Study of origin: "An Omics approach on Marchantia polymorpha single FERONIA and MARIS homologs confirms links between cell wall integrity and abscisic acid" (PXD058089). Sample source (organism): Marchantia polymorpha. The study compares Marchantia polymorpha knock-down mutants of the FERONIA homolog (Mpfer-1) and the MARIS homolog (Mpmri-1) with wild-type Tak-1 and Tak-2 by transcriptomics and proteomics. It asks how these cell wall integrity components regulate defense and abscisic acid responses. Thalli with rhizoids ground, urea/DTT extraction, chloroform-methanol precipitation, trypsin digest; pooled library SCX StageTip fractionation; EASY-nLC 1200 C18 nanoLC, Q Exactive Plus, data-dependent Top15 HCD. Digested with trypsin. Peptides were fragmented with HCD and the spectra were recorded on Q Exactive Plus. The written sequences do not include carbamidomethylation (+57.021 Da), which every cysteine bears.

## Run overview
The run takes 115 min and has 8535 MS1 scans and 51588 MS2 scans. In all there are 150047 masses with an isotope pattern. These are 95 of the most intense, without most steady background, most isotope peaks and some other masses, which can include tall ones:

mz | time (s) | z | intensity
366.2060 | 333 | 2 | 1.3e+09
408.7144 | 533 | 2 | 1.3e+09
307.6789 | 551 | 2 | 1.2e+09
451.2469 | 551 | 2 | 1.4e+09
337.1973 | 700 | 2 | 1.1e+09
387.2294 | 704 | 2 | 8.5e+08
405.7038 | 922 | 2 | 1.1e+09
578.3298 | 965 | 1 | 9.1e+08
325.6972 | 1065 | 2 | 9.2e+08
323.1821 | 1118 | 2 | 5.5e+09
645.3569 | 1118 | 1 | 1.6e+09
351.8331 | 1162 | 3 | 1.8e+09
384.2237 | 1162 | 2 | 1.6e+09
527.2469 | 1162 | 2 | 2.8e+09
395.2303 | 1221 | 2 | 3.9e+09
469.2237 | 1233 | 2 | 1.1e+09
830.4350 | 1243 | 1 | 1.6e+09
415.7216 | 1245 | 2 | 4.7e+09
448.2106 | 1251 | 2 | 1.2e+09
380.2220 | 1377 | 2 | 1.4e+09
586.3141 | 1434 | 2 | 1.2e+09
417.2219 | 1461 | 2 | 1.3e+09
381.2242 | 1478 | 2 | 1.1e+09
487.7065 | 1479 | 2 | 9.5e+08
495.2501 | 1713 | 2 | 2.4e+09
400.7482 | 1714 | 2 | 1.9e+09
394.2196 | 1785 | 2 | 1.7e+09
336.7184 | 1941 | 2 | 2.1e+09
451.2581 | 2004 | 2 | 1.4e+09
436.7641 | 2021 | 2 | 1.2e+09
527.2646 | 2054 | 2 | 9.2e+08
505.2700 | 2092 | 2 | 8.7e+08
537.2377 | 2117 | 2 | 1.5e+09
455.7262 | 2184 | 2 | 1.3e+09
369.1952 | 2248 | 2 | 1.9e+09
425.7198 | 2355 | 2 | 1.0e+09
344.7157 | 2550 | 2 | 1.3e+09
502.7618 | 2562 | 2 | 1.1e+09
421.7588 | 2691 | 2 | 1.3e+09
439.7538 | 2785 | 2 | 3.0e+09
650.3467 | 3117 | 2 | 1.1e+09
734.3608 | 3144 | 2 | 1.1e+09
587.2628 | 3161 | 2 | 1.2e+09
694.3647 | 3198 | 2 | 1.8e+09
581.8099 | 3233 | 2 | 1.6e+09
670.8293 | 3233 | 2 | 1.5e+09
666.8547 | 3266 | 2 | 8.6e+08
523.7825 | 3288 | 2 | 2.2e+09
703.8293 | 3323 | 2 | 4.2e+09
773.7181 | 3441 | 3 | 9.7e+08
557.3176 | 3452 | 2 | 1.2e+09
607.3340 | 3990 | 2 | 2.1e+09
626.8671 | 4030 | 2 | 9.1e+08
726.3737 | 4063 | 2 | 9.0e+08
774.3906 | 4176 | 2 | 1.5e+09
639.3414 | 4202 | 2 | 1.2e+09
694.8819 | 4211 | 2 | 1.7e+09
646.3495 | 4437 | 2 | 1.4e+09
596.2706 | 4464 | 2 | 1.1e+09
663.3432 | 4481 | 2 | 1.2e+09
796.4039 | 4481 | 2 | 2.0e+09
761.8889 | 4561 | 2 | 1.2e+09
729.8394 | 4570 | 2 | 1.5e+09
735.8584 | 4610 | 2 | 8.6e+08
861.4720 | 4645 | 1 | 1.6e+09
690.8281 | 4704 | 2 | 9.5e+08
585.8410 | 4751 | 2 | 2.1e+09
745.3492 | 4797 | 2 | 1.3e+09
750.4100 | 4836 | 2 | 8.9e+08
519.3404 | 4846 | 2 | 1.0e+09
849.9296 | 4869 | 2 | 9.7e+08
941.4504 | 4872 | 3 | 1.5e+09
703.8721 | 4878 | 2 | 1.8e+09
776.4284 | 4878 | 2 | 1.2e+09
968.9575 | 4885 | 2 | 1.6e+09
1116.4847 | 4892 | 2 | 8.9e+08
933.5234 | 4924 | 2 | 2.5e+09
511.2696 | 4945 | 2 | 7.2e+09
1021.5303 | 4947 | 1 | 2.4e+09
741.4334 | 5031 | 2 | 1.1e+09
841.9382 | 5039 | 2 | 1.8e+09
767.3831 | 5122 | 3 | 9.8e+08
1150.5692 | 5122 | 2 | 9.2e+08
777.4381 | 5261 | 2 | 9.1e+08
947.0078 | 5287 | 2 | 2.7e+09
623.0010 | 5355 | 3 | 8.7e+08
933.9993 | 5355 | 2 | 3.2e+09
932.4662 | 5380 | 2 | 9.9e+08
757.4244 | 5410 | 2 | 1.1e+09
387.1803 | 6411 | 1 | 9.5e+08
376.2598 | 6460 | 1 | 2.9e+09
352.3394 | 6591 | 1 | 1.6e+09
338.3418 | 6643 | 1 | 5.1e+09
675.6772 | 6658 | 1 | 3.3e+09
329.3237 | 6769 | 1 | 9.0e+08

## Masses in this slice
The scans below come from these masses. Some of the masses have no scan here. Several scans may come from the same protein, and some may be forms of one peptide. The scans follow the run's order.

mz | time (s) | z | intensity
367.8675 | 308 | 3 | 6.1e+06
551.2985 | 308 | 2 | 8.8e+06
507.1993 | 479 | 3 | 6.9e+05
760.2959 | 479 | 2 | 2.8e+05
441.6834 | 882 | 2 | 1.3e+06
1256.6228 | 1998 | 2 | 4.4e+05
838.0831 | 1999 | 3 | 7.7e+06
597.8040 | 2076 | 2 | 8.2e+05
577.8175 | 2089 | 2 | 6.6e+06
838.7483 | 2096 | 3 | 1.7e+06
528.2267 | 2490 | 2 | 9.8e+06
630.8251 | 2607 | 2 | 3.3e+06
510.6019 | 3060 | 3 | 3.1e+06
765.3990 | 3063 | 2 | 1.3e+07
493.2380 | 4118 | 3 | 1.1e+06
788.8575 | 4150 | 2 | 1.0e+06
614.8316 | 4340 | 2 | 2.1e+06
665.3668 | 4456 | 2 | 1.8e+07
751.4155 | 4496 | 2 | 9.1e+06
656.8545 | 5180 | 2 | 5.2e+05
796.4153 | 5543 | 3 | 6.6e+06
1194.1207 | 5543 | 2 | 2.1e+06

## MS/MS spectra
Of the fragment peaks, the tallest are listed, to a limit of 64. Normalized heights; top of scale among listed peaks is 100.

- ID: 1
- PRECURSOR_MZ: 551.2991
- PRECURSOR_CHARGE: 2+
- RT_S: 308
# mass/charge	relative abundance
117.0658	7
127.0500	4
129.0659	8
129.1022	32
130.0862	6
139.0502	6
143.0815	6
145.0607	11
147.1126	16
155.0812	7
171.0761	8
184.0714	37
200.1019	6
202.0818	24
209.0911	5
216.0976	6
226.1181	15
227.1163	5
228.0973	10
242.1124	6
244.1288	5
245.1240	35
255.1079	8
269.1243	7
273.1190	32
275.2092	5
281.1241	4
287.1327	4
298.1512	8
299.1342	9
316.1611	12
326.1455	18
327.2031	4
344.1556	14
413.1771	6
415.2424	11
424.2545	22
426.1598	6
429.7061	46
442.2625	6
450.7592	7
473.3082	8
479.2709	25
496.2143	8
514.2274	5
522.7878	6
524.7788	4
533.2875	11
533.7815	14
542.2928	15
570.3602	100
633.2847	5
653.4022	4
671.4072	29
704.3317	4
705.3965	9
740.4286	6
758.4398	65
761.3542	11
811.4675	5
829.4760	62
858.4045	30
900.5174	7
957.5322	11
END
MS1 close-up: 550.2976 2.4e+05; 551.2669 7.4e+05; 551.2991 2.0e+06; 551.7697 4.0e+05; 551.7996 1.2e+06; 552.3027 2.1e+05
Leading candidate: GSGAASTPPTKK
How sure: firm, 99%
Runners-up: nothing close
Source protein: Peptidoglycan binding-like domain-containing protein (Mp_3g16290, A0AAF6B1D9)
Explained peaks: 570.3602 is y5 | 758.4398 is y7 | 829.4760 is y8 | 184.0714 is b3-H2O | 245.1240 is a4 | 129.1022 is y1-H2O | 273.1190 is b4 | 671.4072 is y6 | 479.2709 is y10^2 | 202.0818 is b3 | 424.2545 is int. PPTK | 326.1455 is b5-H2O | 147.1126 is y1 | 542.2928 is p-H2O^2 | 344.1556 is b5 | 316.1611 is a5 | 957.5322 is y10 | 145.0607 is b2 | 415.2424 is y8^2 | 473.3082 is y4 | 255.1079 is b4-H2O | 129.0659 is int. GA | 900.5174 is y9 | 117.0658 is a2 | 450.7592 is y9^2 | 413.1771 is b6-H2O | 522.7878 is y11^2 | 216.0976 is int. SGA | 130.0862 is y1-NH3 | 200.1019 is int. GAA | 143.0815 is int. AA | 740.4286 is y7-H2O | 275.2092 is y2 | 514.2274 is b7-H2O | 811.4675 is y8-H2O | 127.0500 is b2-H2O | 287.1327 is int. SGAA | 653.4022 is y6-H2O | 327.2031 is y6-H2O^2

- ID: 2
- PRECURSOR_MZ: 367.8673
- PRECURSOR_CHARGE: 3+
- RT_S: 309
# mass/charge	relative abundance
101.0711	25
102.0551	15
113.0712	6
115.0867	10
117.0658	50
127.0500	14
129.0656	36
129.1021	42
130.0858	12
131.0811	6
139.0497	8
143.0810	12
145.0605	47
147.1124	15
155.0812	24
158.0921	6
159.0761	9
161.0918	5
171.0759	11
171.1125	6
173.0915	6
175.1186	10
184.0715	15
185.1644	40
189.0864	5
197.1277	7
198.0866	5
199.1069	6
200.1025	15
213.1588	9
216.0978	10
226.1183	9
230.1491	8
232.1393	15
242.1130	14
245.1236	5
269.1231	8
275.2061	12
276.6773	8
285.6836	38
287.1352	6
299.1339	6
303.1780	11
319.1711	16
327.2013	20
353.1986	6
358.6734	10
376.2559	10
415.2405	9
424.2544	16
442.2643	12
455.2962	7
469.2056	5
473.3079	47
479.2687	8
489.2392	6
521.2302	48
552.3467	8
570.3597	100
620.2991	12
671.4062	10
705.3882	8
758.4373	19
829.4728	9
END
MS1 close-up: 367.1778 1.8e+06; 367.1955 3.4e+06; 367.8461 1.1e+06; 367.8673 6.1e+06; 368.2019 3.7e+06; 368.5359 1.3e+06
The same neutral mass as scan 1, in a different charge state and at about the same time. Recurring here: that scan's y2, y4, y5, y6, y7, y8, y8^2 and y10^2.
Leading candidate: GSGAASTPPTKK
How sure: firm, 99%
Runners-up: nothing close
Source protein: Peptidoglycan binding-like domain-containing protein (Mp_3g16290, A0AAF6B1D9)
Explained peaks: 570.3597 is y5 | 117.0658 is a2 | 473.3079 is y4 | 145.0605 is b2 | 129.1021 is y1-H2O | 285.6836 is y5^2 | 129.0656 is int. GA | 101.0711 is int. GA-CO | 327.2013 is y6-H2O^2 | 758.4373 is y7 | 424.2544 is int. PPTK | 147.1124 is y1 | 184.0715 is b3-H2O | 200.1025 is int. GAA | 127.0500 is b2-H2O | 143.0810 is int. AA | 275.2061 is y2 | 130.0858 is y1-NH3 | 171.0759 is int. ST-H2O | 216.0978 is int. SGA | 671.4062 is y6 | 376.2559 is y3 | 115.0867 is int. AA-CO | 829.4728 is y8 | 415.2405 is y8^2 | 159.0761 is int. AS | 230.1491 is int. TK | 552.3467 is y5-H2O | 276.6773 is y5-H2O^2 | 479.2687 is y10^2 | 455.2962 is y4-H2O | 131.0811 is int. AS-CO | 199.1069 is int. TP | 171.1125 is int. TP-CO | 287.1352 is int. SGAA | 161.0918 is int. ST-CO | 198.0866 is int. SGA-H2O | 189.0864 is int. ST

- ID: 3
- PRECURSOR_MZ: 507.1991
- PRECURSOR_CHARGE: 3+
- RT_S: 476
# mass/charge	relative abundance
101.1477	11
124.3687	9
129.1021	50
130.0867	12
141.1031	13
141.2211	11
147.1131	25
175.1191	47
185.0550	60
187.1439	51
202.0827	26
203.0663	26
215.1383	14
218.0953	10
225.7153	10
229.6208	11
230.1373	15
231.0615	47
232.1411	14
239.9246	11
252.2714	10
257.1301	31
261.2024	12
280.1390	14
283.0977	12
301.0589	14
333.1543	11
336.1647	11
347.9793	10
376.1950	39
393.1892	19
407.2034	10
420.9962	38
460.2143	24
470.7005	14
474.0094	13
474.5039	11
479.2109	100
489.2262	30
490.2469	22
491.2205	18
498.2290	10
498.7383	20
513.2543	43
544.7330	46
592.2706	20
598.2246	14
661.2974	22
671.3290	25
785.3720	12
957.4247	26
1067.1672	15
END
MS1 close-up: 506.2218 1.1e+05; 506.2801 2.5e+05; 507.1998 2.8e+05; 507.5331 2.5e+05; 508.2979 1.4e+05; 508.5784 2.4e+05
Leading candidate: DDSNMGDNSAHGSGR
How sure: firm, 99%
Runners-up: nothing close
Source protein: MI domain-containing protein (AXG93_2964s1260, A0A176VIT2)
Explained peaks: 479.2109 is y10^2 | 175.1191 is y1 | 231.0615 is b2 | 544.7330 is y11^2 | 513.2543 is y5 | 376.1950 is y4 | 257.1301 is y5^2 | 203.0663 is a2 | 957.4247 is y10 | 202.0827 is int. SN | 671.3290 is y7 | 393.1892 is y8^2 | 232.1411 is y2 | 470.7005 is y10-NH3^2 | 785.3720 is y8 | 336.1647 is y7^2

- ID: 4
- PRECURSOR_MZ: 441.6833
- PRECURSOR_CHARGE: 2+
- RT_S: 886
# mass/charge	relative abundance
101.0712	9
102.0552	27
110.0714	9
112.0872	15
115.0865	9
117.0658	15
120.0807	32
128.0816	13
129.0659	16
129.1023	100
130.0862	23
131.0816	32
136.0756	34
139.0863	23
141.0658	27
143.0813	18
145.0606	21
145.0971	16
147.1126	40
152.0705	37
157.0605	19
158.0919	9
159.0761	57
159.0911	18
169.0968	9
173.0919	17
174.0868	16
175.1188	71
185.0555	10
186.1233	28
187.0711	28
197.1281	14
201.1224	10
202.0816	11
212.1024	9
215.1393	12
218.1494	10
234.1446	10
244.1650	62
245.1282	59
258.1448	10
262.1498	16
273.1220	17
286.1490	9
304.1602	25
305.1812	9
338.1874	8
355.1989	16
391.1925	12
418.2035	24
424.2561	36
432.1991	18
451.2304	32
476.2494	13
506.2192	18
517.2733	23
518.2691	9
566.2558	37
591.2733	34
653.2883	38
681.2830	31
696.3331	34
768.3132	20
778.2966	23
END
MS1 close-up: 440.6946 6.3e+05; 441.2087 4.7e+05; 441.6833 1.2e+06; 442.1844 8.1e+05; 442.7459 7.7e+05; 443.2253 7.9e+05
Leading candidate: NSDDFER
How sure: firm, 99%
Runners-up: nothing close
Source protein: MI domain-containing protein (AXG93_2964s1260, A0A176VIT2)
Explained peaks: 175.1188 is y1 | 566.2558 is y4 | 120.0807 is Imm-F | 451.2304 is y3 | 681.2830 is y5 | 102.0552 is Imm-E | 304.1602 is y2 | 768.3132 is y6 | 174.0868 is a2 | 112.0872 is Imm-R-NH3 | 202.0816 is b2 | 185.0555 is b2-NH3 | 158.0919 is y1-NH3 | 286.1490 is y2-H2O

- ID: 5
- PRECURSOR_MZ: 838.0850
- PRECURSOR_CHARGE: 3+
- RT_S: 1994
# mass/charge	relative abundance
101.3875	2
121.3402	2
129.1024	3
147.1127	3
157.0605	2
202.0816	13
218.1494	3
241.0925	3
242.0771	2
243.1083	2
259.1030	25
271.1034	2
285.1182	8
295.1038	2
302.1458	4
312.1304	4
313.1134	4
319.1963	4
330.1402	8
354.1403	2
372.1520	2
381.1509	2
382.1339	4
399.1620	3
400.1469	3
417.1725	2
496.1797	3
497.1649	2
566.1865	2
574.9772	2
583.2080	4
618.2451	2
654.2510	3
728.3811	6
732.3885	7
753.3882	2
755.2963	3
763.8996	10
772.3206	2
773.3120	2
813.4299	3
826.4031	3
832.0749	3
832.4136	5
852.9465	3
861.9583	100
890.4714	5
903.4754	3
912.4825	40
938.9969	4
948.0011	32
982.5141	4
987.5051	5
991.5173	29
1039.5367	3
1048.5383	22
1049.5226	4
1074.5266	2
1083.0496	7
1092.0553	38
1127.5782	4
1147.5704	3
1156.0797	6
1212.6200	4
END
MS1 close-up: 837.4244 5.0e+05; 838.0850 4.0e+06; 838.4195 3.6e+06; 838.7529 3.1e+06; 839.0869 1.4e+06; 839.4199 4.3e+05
Leading candidate: SNGASNSATPVASRPQPSAPTSQTAK
How sure: firm, 99%
Runners-up: nothing close
Source protein: Peptidoglycan binding-like domain-containing protein (Mp_3g16290, A0AAF6B1D9)
Explained peaks: 861.9583 is y17^2 | 912.4825 is y18^2 | 1092.0553 is y22^2 | 948.0011 is y19^2 | 991.5173 is y20^2 | 259.1030 is b3 | 1048.5383 is y21^2 | 202.0816 is b2 | 763.8996 is y15^2 | 330.1402 is b4 | 732.3885 is y7 | 1083.0496 is y22-H2O^2 | 1156.0797 is y24^2 | 728.3811 is y14^2 | 832.4136 is p-NH3^3 | 987.5051 is y10 | 313.1134 is b4-NH3 | 982.5141 is y20-H2O^2 | 302.1458 is a4 | 312.1304 is b4-H2O | 319.1963 is y3 | 938.9969 is y19-H2O^2 | 1127.5782 is y23^2 | 1212.6200 is y12 | 241.0925 is b3-H2O | 1039.5367 is y21-H2O^2 | 129.1024 is y1-H2O | 832.0749 is p-H2O^3 | 813.4299 is y16^2 | 399.1620 is b5-H2O | 400.1469 is b5-NH3 | 147.1127 is y1 | 852.9465 is y17-H2O^2 | 903.4754 is y18-H2O^2 | 218.1494 is y2 | 1147.5704 is y24-NH3^2 | 773.3120 is b9-NH3 | 618.2451 is b7 | 417.1725 is b5 | 242.0771 is b3-NH3 | 243.1083 is int. NGA | 772.3206 is b9-H2O

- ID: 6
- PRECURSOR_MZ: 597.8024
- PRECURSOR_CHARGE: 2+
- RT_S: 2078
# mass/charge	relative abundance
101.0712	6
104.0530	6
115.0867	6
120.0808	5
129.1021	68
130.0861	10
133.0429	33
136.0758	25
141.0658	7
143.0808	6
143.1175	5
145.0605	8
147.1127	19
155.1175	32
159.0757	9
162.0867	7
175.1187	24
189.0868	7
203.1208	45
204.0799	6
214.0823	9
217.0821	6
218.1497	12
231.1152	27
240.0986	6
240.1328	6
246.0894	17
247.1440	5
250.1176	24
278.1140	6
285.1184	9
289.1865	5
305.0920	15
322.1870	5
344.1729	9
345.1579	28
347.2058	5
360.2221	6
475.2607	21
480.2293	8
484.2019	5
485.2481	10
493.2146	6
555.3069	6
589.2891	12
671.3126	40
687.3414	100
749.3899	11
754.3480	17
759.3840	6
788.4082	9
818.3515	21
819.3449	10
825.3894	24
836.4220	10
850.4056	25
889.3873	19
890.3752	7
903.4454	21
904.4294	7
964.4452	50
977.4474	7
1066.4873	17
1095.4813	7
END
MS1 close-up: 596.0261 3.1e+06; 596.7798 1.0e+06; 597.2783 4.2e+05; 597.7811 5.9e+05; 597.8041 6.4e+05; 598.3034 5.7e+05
Leading candidate: KYDAEDLAAAK
How sure: firm, 99%
Runners-up: nothing close
Source protein: TOG domain-containing protein (AXG93_1860s1130, A0A176VEH6)
Explained peaks: 129.1021 is y1-H2O | 136.0758 is Imm-Y | 818.3515 is b7-NH3 | 903.4454 is y9 | 889.3873 is b8-NH3 | 147.1127 is y1 | 1066.4873 is y10 | 218.1497 is y2 | 589.2891 is p-NH3^2 | 130.0861 is y1-NH3 | 788.4082 is y8 | 480.2293 is b9-H2O^2 | 977.4474 is b9 | 360.2221 is y4 | 289.1865 is y3
Probably co-isolated: VMNYPDQATR/2 at m/z 597.78, with 175.1187 is y1 | 231.1152 is b2 | 345.1579 is b3 | 475.2607 is y4 | 687.3414 is y6 | 850.4056 is y7 | 964.4452 is y8 | 1095.4813 is y9

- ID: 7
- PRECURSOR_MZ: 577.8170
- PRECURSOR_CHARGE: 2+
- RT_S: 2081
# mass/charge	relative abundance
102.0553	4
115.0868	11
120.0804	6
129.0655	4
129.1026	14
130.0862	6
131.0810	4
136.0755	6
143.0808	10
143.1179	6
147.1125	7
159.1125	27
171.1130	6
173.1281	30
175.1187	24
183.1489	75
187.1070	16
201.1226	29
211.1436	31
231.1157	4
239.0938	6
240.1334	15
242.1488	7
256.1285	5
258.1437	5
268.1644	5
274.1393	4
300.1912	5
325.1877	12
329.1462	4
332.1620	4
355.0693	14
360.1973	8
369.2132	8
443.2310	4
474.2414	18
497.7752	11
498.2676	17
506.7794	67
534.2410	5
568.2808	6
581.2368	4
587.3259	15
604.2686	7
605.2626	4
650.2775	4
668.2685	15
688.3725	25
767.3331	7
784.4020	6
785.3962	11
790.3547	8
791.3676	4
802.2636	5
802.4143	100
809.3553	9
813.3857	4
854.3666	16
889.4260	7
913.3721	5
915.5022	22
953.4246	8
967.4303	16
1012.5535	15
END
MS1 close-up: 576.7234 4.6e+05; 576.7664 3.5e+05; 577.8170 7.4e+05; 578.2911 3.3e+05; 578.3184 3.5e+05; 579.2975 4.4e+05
Leading candidate: AAPINTLNGQR
How sure: firm, 99%
Runners-up: nothing close
Source protein: DUF647 domain-containing protein (AXG93_625s1260, A0A176VFG0)
Explained peaks: 802.4143 is y7 | 183.1489 is int. PI-CO | 506.7794 is y9^2 | 211.1436 is int. PI | 688.3725 is y6 | 175.1187 is y1 | 915.5022 is y8 | 474.2414 is y4 | 498.2676 is y9-NH3^2 | 587.3259 is y5 | 1012.5535 is y9 | 240.1334 is b3 | 325.1877 is int. PIN | 497.7752 is y9-H2O^2 | 785.3962 is y7-NH3 | 115.0868 is a2 | 143.0808 is b2 | 360.1973 is y3 | 784.4020 is y7-H2O

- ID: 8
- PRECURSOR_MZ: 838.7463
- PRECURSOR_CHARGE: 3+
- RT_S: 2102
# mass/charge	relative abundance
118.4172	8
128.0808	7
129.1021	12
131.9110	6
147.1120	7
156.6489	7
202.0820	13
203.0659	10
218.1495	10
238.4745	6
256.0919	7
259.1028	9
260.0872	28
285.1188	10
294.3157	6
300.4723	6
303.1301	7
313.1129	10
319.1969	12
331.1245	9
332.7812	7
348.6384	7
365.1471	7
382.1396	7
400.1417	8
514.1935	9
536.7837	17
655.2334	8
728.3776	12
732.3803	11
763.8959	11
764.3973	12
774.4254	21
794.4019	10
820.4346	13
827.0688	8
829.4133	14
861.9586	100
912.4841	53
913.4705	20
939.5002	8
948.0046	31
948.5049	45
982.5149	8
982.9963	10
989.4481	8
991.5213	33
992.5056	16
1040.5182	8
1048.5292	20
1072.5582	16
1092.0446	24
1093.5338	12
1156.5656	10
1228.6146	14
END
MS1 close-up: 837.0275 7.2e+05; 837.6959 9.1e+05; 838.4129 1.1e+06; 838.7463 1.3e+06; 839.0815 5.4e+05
Leading candidate: SN(+0.98)GASNSATPVASRPQPSAPTSQTAK via the M+1 peak
How sure: good, 90%
Runners-up: nothing close
Source protein: Peptidoglycan binding-like domain-containing protein (Mp_3g16290, A0AAF6B1D9)
Explained peaks: 861.9586 is y17^2 | 912.4841 is y18^2 | 948.5049 is y19^2+i | 991.5213 is y20^2 | 948.0046 is y19^2 | 260.0872 is b3 | 1092.0446 is y22^2 | 1048.5292 is y21^2 | 202.0820 is int. SN | 728.3776 is y14^2 | 764.3973 is y15^2+i | 319.1969 is y3 | 129.1021 is y1-H2O | 763.8959 is y15^2 | 732.3803 is y7 | 218.1495 is y2 | 982.9963 is y20-NH3^2 | 313.1129 is b4-H2O | 203.0659 is b2 | 331.1245 is b4 | 514.1935 is b6-H2O | 400.1417 is b5-H2O | 982.5149 is y20-H2O^2 | 939.5002 is y19-NH3^2 | 303.1301 is a4 | 147.1120 is y1

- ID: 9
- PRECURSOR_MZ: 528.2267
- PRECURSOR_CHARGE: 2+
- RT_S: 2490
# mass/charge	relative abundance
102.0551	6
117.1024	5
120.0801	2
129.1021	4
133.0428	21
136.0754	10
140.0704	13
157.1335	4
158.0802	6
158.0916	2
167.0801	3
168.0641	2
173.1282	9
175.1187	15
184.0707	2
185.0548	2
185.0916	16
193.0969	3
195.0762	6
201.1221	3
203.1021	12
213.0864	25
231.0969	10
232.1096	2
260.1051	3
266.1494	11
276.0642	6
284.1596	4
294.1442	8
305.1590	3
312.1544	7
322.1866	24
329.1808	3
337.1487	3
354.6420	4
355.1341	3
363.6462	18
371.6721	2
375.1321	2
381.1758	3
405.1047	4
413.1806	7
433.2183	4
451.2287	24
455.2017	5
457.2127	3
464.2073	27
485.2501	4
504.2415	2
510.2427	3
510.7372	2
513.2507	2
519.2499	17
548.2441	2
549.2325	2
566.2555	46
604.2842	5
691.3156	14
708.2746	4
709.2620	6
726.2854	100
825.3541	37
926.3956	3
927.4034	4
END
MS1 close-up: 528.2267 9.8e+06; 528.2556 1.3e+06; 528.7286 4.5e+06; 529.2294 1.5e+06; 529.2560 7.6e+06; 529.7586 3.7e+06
Leading candidate: ETVCDEFR
How sure: firm, 99%
Runners-up: nothing close
Source protein: ATP synthase protein MI25 (YMF39, P38477)
Explained peaks: 726.2854 is y5 | 566.2555 is y4 | 825.3541 is y6 | 213.0864 is b2-H2O | 322.1866 is y2 | 451.2287 is y3 | 133.0428 is Imm-C(cam) | 363.6462 is y5^2 | 175.1187 is y1 | 203.1021 is a2 | 231.0969 is b2 | 173.1282 is int. TV-CO | 312.1544 is b3-H2O | 413.1806 is y6^2 | 102.0551 is a1 | 709.2620 is y5-NH3 | 276.0642 is int. CD | 433.2183 is y3-H2O | 405.1047 is int. CDE | 354.6420 is y5-H2O^2 | 708.2746 is y5-H2O | 927.4034 is y7+i | 355.1341 is y5-NH3^2 | 926.3956 is y7 | 260.1051 is int. VC | 305.1590 is y2-NH3 | 201.1221 is int. TV | 158.0916 is y1-NH3 | 232.1096 is int. VC-CO | 120.0801 is Imm-F | 549.2325 is y4-NH3 | 375.1321 is int. VCD | 548.2441 is y4-H2O

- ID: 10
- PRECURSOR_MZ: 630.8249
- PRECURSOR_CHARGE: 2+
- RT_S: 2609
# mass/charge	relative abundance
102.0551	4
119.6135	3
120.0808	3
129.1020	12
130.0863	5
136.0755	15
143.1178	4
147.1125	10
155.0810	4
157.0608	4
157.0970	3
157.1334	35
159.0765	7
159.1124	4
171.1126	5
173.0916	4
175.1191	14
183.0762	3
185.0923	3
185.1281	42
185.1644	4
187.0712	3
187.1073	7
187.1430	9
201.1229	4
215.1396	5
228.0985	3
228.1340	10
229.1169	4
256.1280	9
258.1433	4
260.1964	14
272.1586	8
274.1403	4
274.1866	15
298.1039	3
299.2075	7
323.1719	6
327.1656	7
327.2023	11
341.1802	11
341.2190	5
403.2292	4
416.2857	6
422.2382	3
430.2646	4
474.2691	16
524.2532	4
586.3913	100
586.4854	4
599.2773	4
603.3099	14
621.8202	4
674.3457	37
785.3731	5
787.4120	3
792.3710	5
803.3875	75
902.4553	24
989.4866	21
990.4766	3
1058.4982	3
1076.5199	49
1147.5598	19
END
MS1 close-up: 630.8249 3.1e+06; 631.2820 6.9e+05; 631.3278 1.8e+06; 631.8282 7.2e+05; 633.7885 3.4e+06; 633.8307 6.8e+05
Leading candidate: IASSVEAEAEVR
How sure: firm, 99%
Runners-up: nothing close
Source protein: Peptidoglycan binding-like domain-containing protein (Mp_3g16290, A0AAF6B1D9)
Explained peaks: 803.3875 is y7 | 1076.5199 is y10 | 185.1281 is b2 | 674.3457 is y6 | 157.1334 is a2 | 902.4553 is y8 | 989.4866 is y9 | 1147.5598 is y11 | 474.2691 is y4 | 274.1866 is y2 | 603.3099 is y5 | 175.1191 is y1 | 341.1802 is b4-H2O | 256.1280 is int. SSV-H2O | 272.1586 is b3 | 159.0765 is int. AS | 187.1073 is int. SV | 785.3731 is y7-H2O | 159.1124 is int. SV-CO | 403.2292 is y3 | 201.1229 is int. VE-CO | 274.1403 is int. SSV | 102.0551 is Imm-E | 621.8202 is p-H2O^2 | 229.1169 is int. VE

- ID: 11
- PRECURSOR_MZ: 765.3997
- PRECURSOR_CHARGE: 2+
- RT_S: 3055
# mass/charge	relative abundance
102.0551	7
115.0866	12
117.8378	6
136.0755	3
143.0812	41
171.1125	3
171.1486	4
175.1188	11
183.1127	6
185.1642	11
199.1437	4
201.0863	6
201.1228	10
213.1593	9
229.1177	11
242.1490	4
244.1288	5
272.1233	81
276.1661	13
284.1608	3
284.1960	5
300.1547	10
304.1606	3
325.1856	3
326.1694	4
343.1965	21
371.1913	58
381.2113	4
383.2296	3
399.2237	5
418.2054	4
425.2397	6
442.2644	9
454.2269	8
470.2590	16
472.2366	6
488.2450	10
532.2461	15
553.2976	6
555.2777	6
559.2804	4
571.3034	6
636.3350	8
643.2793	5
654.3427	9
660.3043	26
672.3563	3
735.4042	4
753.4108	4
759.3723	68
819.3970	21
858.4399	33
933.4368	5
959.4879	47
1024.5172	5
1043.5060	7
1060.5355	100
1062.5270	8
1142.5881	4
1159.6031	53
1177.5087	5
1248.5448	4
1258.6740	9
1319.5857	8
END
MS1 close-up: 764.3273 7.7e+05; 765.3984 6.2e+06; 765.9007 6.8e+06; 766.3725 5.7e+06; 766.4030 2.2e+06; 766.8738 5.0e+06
Leading candidate: AAEVVTTVVQNNER
How sure: firm, 99%
Runners-up: nothing close
Source protein: TOG domain-containing protein (AXG93_1860s1130, A0A176VEH6)
Explained peaks: 1060.5355 is y9 | 272.1233 is b3 | 759.3723 is y6 | 371.1913 is b4 | 1159.6031 is y10 | 959.4879 is y8 | 143.0812 is b2 | 858.4399 is y7 | 660.3043 is y5 | 343.1965 is a4 | 470.2590 is b5 | 532.2461 is y4 | 115.0866 is a2 | 175.1188 is y1 | 229.1177 is int. EV | 300.1547 is int. AEV | 201.1228 is int. VT | 442.2644 is a5 | 654.3427 is b7-H2O | 1258.6740 is y11 | 102.0551 is Imm-E | 1043.5060 is y9-NH3 | 201.0863 is int. AE | 553.2976 is b6-H2O | 571.3034 is b6 | 183.1127 is int. VT-H2O | 399.2237 is int. AEVV | 244.1288 is a3 | 643.2793 is y5-NH3 | 753.4108 is b8-H2O | 199.1437 is int. VV | 418.2054 is y3 | 171.1486 is int. VV-CO | 672.3563 is b7 | 304.1606 is y2

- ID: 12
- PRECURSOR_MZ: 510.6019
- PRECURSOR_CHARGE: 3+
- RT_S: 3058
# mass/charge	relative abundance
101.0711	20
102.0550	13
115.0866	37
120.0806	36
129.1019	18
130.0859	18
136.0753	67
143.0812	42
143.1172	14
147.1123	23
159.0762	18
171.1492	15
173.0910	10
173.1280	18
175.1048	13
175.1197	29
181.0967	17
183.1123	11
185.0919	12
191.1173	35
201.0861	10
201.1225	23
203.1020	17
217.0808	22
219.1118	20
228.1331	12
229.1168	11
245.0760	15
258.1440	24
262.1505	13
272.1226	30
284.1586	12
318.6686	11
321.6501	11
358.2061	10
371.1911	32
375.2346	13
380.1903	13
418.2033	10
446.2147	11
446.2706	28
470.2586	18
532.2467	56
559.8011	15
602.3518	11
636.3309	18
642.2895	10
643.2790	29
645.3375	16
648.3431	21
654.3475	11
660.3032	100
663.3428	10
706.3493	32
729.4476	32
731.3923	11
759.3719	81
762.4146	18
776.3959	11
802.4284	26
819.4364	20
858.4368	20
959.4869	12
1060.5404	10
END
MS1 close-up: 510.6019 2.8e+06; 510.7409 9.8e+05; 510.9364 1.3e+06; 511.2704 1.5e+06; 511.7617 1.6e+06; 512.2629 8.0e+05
The same neutral mass as scan 11, in a different charge state and at about the same time. The peaks in common include that scan's y1, y3, y4, y5, y6, y7, y8 and y9.
Leading candidate: AAEVVTTVVQNNER
How sure: firm, 99%
Runners-up: nothing close
Source protein: TOG domain-containing protein (AXG93_1860s1130, A0A176VEH6)
Explained peaks: 660.3032 is y5 | 759.3719 is y6 | 532.2467 is y4 | 143.0812 is b2 | 115.0866 is a2 | 371.1911 is b4 | 272.1226 is b3 | 643.2790 is y5-NH3 | 175.1197 is y1 | 101.0711 is Imm-Q | 858.4368 is y7 | 470.2586 is b5 | 102.0550 is Imm-E | 380.1903 is y6^2 | 959.4869 is y8 | 654.3475 is b7-H2O | 321.6501 is y5-H2O^2 | 642.2895 is y5-H2O | 1060.5404 is y9 | 418.2033 is y3

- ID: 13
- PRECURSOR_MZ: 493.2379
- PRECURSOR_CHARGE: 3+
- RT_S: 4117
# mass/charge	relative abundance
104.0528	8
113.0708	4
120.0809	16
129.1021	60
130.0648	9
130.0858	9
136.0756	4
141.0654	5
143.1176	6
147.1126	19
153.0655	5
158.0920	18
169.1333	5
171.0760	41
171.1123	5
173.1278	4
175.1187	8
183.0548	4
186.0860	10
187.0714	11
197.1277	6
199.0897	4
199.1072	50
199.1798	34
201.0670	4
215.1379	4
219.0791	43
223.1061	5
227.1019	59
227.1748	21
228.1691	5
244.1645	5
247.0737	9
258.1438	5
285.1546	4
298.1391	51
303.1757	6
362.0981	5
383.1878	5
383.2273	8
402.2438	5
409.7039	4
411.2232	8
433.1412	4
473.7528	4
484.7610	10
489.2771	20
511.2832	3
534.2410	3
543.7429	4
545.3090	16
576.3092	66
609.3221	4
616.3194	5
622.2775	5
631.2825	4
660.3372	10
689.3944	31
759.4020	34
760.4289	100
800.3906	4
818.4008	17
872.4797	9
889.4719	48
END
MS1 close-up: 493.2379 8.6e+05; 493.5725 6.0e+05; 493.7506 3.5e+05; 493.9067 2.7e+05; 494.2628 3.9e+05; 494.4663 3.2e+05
Leading candidate: no confident match

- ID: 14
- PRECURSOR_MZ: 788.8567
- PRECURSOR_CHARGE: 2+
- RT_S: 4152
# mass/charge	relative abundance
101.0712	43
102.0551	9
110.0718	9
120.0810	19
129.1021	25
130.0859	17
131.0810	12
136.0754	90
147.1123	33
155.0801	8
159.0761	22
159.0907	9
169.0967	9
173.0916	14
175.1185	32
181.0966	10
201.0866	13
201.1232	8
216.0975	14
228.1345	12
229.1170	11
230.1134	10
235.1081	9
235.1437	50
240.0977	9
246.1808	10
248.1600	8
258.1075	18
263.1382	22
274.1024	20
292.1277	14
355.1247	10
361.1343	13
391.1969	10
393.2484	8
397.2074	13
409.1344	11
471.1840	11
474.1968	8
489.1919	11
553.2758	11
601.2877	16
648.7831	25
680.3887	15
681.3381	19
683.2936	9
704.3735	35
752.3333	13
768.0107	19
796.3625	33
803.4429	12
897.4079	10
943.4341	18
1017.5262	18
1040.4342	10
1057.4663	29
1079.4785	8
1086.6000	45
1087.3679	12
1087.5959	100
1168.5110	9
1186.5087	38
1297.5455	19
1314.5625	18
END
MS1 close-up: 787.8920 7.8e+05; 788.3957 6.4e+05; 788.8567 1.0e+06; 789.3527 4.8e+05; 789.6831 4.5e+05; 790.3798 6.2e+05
Leading candidate: VYQENFDQCFVK
How sure: firm, 99%
Runners-up: nothing close
Source protein: MI domain-containing protein (AXG93_2964s1260, A0A176VIT2)
Explained peaks: 136.0754 is Imm-Y | 235.1437 is a2 | 101.0712 is Imm-Q | 1186.5087 is y9 | 147.1123 is y1 | 796.3625 is y6 | 1057.4663 is y8 | 129.1021 is y1-H2O | 648.7831 is y10-H2O^2 | 263.1382 is b2 | 681.3381 is y5 | 1297.5455 is y10-NH3 | 120.0810 is Imm-F | 943.4341 is y7 | 1314.5625 is y10 | 130.0859 is y1-NH3 | 553.2758 is y4 | 1040.4342 is y8-NH3 | 246.1808 is y2 | 391.1969 is b3 | 102.0551 is Imm-E | 1168.5110 is y9-H2O | 393.2484 is y3

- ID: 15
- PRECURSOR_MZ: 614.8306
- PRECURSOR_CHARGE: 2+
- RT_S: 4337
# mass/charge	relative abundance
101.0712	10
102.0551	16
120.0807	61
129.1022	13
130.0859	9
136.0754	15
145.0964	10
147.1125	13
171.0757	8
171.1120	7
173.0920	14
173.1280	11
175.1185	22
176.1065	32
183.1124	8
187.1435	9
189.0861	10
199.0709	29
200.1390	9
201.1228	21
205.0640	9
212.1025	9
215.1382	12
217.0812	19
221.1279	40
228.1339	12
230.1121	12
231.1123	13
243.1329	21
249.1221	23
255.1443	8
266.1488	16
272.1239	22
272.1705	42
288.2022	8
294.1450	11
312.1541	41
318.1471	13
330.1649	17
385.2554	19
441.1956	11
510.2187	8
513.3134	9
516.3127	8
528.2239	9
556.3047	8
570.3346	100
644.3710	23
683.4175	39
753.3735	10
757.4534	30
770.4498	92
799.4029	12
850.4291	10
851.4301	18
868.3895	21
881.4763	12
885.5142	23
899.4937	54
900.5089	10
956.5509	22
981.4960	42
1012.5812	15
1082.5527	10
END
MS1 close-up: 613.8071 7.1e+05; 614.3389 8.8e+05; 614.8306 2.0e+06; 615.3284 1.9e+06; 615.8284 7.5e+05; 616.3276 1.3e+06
Leading candidate: ESLESLGQLPR
How sure: firm, 99%
Runners-up: nothing close
Source protein: Uncharacterized protein (AXG93_3102s1050, A0A176W8E5)
Explained peaks: 570.3346 is y5 | 770.4498 is y7 | 899.4937 is y8 | 272.1705 is y2 | 312.1541 is b3-H2O | 683.4175 is y6 | 199.0709 is b2-H2O | 175.1185 is y1 | 201.1228 is int. SL | 243.1329 is int. LE | 217.0812 is b2 | 385.2554 is y3 | 330.1649 is b3 | 102.0551 is a1 | 1012.5812 is y9 | 215.1382 is int. LE-CO | 881.4763 is y8-H2O | 441.1956 is b4-H2O | 173.1280 is int. SL-CO | 101.0712 is Imm-Q | 189.0861 is a2 | 513.3134 is y4 | 528.2239 is b5-H2O | 255.1443 is y2-NH3 | 183.1124 is int. SL-H2O | 171.1120 is int. LG

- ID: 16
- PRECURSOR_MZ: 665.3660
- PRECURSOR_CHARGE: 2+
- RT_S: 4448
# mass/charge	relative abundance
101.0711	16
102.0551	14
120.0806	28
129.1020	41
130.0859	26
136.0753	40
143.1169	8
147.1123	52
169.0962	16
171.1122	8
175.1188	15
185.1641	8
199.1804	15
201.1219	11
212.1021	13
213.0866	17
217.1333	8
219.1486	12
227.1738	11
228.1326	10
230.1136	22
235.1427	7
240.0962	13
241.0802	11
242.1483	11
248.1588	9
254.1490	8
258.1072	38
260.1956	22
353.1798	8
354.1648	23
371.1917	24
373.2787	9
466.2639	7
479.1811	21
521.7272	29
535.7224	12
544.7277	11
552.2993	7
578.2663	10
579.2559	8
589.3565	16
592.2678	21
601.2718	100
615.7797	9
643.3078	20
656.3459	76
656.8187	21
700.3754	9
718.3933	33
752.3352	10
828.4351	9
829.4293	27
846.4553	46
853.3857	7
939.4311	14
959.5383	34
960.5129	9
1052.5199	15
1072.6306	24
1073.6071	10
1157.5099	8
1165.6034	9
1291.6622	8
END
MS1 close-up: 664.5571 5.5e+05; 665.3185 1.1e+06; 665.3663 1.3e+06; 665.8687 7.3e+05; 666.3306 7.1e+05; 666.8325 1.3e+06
Leading candidate: QELLQESEILK
How sure: firm, 99%
Runners-up: nothing close
Source protein: Peptidoglycan binding-like domain-containing protein (Mp_3g16290, A0AAF6B1D9)
Explained peaks: 147.1123 is y1 | 846.4553 is y7 | 129.1020 is y1-H2O | 258.1072 is b2 | 959.5383 is y8 | 718.3933 is y6 | 829.4293 is y7-NH3 | 130.0859 is y1-NH3 | 1072.6306 is y9 | 371.1917 is b3 | 354.1648 is b3-NH3 | 260.1956 is y2 | 230.1136 is a2 | 589.3565 is y5 | 101.0711 is a1 | 199.1804 is int. LL-CO | 1052.5199 is b9-H2O | 102.0551 is Imm-E | 939.4311 is b8-H2O | 240.0962 is b2-H2O | 241.0802 is b2-NH3 | 242.1483 is int. LQ | 227.1738 is int. LL | 373.2787 is y3 | 828.4351 is y7-H2O | 1165.6034 is b10-H2O | 353.1798 is b3-H2O | 466.2639 is b4-H2O

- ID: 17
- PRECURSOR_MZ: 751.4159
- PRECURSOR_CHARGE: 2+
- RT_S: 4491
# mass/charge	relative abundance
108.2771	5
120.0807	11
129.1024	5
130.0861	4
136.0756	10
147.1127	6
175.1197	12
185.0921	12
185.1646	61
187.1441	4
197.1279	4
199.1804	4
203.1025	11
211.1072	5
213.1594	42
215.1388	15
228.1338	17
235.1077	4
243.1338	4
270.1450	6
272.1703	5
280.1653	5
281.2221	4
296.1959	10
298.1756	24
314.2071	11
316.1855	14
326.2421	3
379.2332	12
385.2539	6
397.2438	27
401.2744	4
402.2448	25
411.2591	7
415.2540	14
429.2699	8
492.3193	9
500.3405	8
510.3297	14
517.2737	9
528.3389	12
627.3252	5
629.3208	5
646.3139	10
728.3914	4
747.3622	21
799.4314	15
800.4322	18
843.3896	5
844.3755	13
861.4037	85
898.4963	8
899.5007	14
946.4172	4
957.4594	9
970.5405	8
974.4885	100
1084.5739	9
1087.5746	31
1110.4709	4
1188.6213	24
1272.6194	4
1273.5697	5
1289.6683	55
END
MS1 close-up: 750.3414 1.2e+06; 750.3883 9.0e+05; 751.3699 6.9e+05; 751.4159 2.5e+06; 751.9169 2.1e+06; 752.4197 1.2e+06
Leading candidate: VITTLINTEDGGIR
How sure: firm, 99%
Runners-up: nothing close
Source protein: TOG domain-containing protein (AXG93_1860s1130, A0A176VEH6)
Explained peaks: 974.4885 is y9 | 861.4037 is y8 | 185.1646 is a2 | 1289.6683 is y12 | 213.1594 is b2 | 1087.5746 is y10 | 397.2438 is b4-H2O | 402.2448 is y4 | 1188.6213 is y11 | 298.1756 is int. ITT-H2O | 747.3622 is y7 | 228.1338 is int. IN | 215.1388 is int. IT | 510.3297 is b5-H2O | 415.2540 is b4 | 316.1855 is int. ITT | 844.3755 is y8-NH3 | 185.0921 is int. TT-H2O | 528.3389 is b5 | 175.1197 is y1 | 314.2071 is b3 | 203.1025 is int. TT | 296.1959 is b3-H2O | 646.3139 is y6 | 957.4594 is y9-NH3 | 517.2737 is y5 | 500.3405 is a5 | 429.2699 is int. ITTL | 843.3896 is y8-H2O | 187.1441 is int. IT-CO | 197.1279 is int. IT-H2O

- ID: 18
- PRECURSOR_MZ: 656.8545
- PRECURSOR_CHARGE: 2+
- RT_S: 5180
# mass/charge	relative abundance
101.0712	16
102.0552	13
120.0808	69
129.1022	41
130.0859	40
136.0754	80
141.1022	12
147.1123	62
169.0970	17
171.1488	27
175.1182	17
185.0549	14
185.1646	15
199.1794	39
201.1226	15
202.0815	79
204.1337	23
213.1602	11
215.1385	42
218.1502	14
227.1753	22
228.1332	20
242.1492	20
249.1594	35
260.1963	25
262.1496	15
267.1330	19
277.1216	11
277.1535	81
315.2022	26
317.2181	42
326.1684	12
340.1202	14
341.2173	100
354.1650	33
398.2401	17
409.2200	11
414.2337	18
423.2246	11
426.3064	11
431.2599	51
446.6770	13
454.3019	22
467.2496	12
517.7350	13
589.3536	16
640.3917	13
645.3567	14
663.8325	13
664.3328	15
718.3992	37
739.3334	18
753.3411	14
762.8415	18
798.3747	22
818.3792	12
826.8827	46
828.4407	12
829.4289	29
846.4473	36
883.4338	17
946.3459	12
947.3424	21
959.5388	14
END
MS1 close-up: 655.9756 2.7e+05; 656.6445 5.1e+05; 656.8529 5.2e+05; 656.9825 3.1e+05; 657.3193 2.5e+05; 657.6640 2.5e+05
Relative to scan 16, this peptide measures about 17.02 Da lighter. Recurring here: scan 16's y1, y2, y5, y6, y7 and y8. Shifted by that mass: that scan's b3 to 354.1650.
Leading candidate: (-17.03)-QELLQESEILK
How sure: firm, 99%
Runners-up: nothing close
Source protein: Peptidoglycan binding-like domain-containing protein (Mp_3g16290, A0AAF6B1D9)
Explained peaks: 147.1123 is y1 | 129.1022 is y1-H2O | 130.0859 is y1-NH3 | 718.3992 is y6 | 846.4473 is y7 | 354.1650 is b3 | 829.4289 is y7-NH3 | 260.1963 is y2 | 101.0712 is Imm-Q | 589.3536 is y5 | 959.5388 is y8 | 102.0552 is Imm-E | 326.1684 is a3 | 828.4407 is y7-H2O | 467.2496 is b4

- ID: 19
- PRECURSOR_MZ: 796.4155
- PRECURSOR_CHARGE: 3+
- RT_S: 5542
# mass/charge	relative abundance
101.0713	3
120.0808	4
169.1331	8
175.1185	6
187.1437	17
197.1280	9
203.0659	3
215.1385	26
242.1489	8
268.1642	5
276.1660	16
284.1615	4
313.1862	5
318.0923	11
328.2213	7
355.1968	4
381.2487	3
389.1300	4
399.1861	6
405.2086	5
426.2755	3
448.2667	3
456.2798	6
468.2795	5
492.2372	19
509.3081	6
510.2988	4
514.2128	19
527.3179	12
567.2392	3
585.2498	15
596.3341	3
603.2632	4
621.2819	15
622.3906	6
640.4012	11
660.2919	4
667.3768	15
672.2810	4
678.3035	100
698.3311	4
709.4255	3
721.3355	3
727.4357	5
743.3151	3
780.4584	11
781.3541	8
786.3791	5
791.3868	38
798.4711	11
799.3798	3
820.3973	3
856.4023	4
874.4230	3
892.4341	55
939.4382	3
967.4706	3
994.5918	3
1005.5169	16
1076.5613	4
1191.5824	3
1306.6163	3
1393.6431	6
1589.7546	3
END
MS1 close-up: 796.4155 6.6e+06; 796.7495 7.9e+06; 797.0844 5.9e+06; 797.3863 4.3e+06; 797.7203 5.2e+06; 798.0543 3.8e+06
Leading candidate: TLLQALSAPVSDDALTLGESETR
How sure: firm, 99%
Runners-up: nothing close
Source protein: Peptidoglycan binding-like domain-containing protein (Mp_3g16290, A0AAF6B1D9)
Explained peaks: 678.3035 is y6 | 892.4341 is y8 | 791.3868 is y7 | 215.1385 is b2 | 514.2128 is int. PVSDD | 492.2372 is y4 | 187.1437 is a2 | 1005.5169 is y9 | 276.1660 is y2 | 585.2498 is int. PVSDDA | 621.2819 is y5 | 527.3179 is b5 | 780.4584 is b8-H2O | 640.4012 is b6 | 798.4711 is b8 | 318.0923 is int. SDD | 197.1280 is b2-H2O | 242.1489 is int. LQ | 328.2213 is b3 | 509.3081 is b5-H2O | 399.1861 is int. PVSD | 1393.6431 is y13 | 456.2798 is b4 | 622.3906 is b6-H2O | 175.1185 is y1 | 786.3791 is y15-H2O^2 | 405.2086 is y3 | 313.1862 is int. LQA | 268.1642 is int. APV | 727.4357 is b7 | 1076.5613 is y10 | 355.1968 is int. SAPV | 389.1300 is int. SDDA | 660.2919 is y6-H2O | 284.1615 is int. PVS | 203.0659 is int. SD | 1191.5824 is y11 | 1306.6163 is y12 | 709.4255 is b7-H2O | 994.5918 is b10 | 1589.7546 is y15 | 874.4230 is y17^2 | 101.0713 is Imm-Q

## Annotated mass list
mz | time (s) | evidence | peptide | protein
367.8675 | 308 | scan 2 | GSGAASTPPTKK | Peptidoglycan binding-like domain-containing protein (A0AAF6B1D9)
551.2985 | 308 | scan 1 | GSGAASTPPTKK | Peptidoglycan binding-like domain-containing protein (A0AAF6B1D9)
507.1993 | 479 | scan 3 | DDSNMGDNSAHGSGR | MI domain-containing protein (A0A176VIT2)
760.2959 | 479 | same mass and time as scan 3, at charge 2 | DDSNMGDNSAHGSGR | MI domain-containing protein (A0A176VIT2)
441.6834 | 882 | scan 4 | NSDDFER | MI domain-containing protein (A0A176VIT2)
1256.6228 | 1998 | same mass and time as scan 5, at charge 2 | SNGASNSATPVASRPQPSAPTSQTAK | Peptidoglycan binding-like domain-containing protein (A0AAF6B1D9)
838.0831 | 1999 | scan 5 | SNGASNSATPVASRPQPSAPTSQTAK | Peptidoglycan binding-like domain-containing protein (A0AAF6B1D9)
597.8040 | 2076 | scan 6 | KYDAEDLAAAK | TOG domain-containing protein (A0A176VEH6)
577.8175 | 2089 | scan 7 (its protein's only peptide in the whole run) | AAPINTLNGQR | DUF647 domain-containing protein (A0A176VFG0) (rests on one peptide)
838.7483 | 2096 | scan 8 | SN(+0.98)GASNSATPVASRPQPSAPTSQTAK via the M+1 peak | Peptidoglycan binding-like domain-containing protein (A0AAF6B1D9)
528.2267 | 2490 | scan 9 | ETVCDEFR | YMF39
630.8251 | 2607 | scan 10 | IASSVEAEAEVR | Peptidoglycan binding-like domain-containing protein (A0AAF6B1D9)
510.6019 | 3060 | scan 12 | AAEVVTTVVQNNER | TOG domain-containing protein (A0A176VEH6)
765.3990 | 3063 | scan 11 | AAEVVTTVVQNNER | TOG domain-containing protein (A0A176VEH6)
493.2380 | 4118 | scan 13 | unassigned | -
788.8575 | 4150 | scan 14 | VYQENFDQCFVK | MI domain-containing protein (A0A176VIT2)
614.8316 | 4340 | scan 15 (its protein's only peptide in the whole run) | ESLESLGQLPR | Uncharacterized protein (A0A176W8E5) (rests on one peptide)
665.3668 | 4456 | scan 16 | QELLQESEILK | Peptidoglycan binding-like domain-containing protein (A0AAF6B1D9)
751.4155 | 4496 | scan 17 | VITTLINTEDGGIR | TOG domain-containing protein (A0A176VEH6)
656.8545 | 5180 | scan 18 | (-17.03)-QELLQESEILK | Peptidoglycan binding-like domain-containing protein (A0AAF6B1D9)
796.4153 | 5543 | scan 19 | TLLQALSAPVSDDALTLGESETR | Peptidoglycan binding-like domain-containing protein (A0AAF6B1D9)
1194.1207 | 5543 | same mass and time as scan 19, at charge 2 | TLLQALSAPVSDDALTLGESETR | Peptidoglycan binding-like domain-containing protein (A0AAF6B1D9)

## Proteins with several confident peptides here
- Scans 1, 2, 5, 8, 10, 16, 18 and 19: 5 peptides of Peptidoglycan binding-like domain-containing protein (Mp_3g16290, A0AAF6B1D9). These scans cover residues 107-117, 153-175, 183-194 and 223-260 of its 492 residues.
- Scans 3, 4 and 14: 3 peptides of MI domain-containing protein (AXG93_2964s1260, A0A176VIT2). These scans cover residues 724-738, 767-773 and 1240-1251 of its 1434 residues.
- Scans 6, 11, 12 and 17: 3 peptides of TOG domain-containing protein (AXG93_1860s1130, A0A176VEH6). These scans cover residues 119-132, 230-243 and 282-292 of its 353 residues.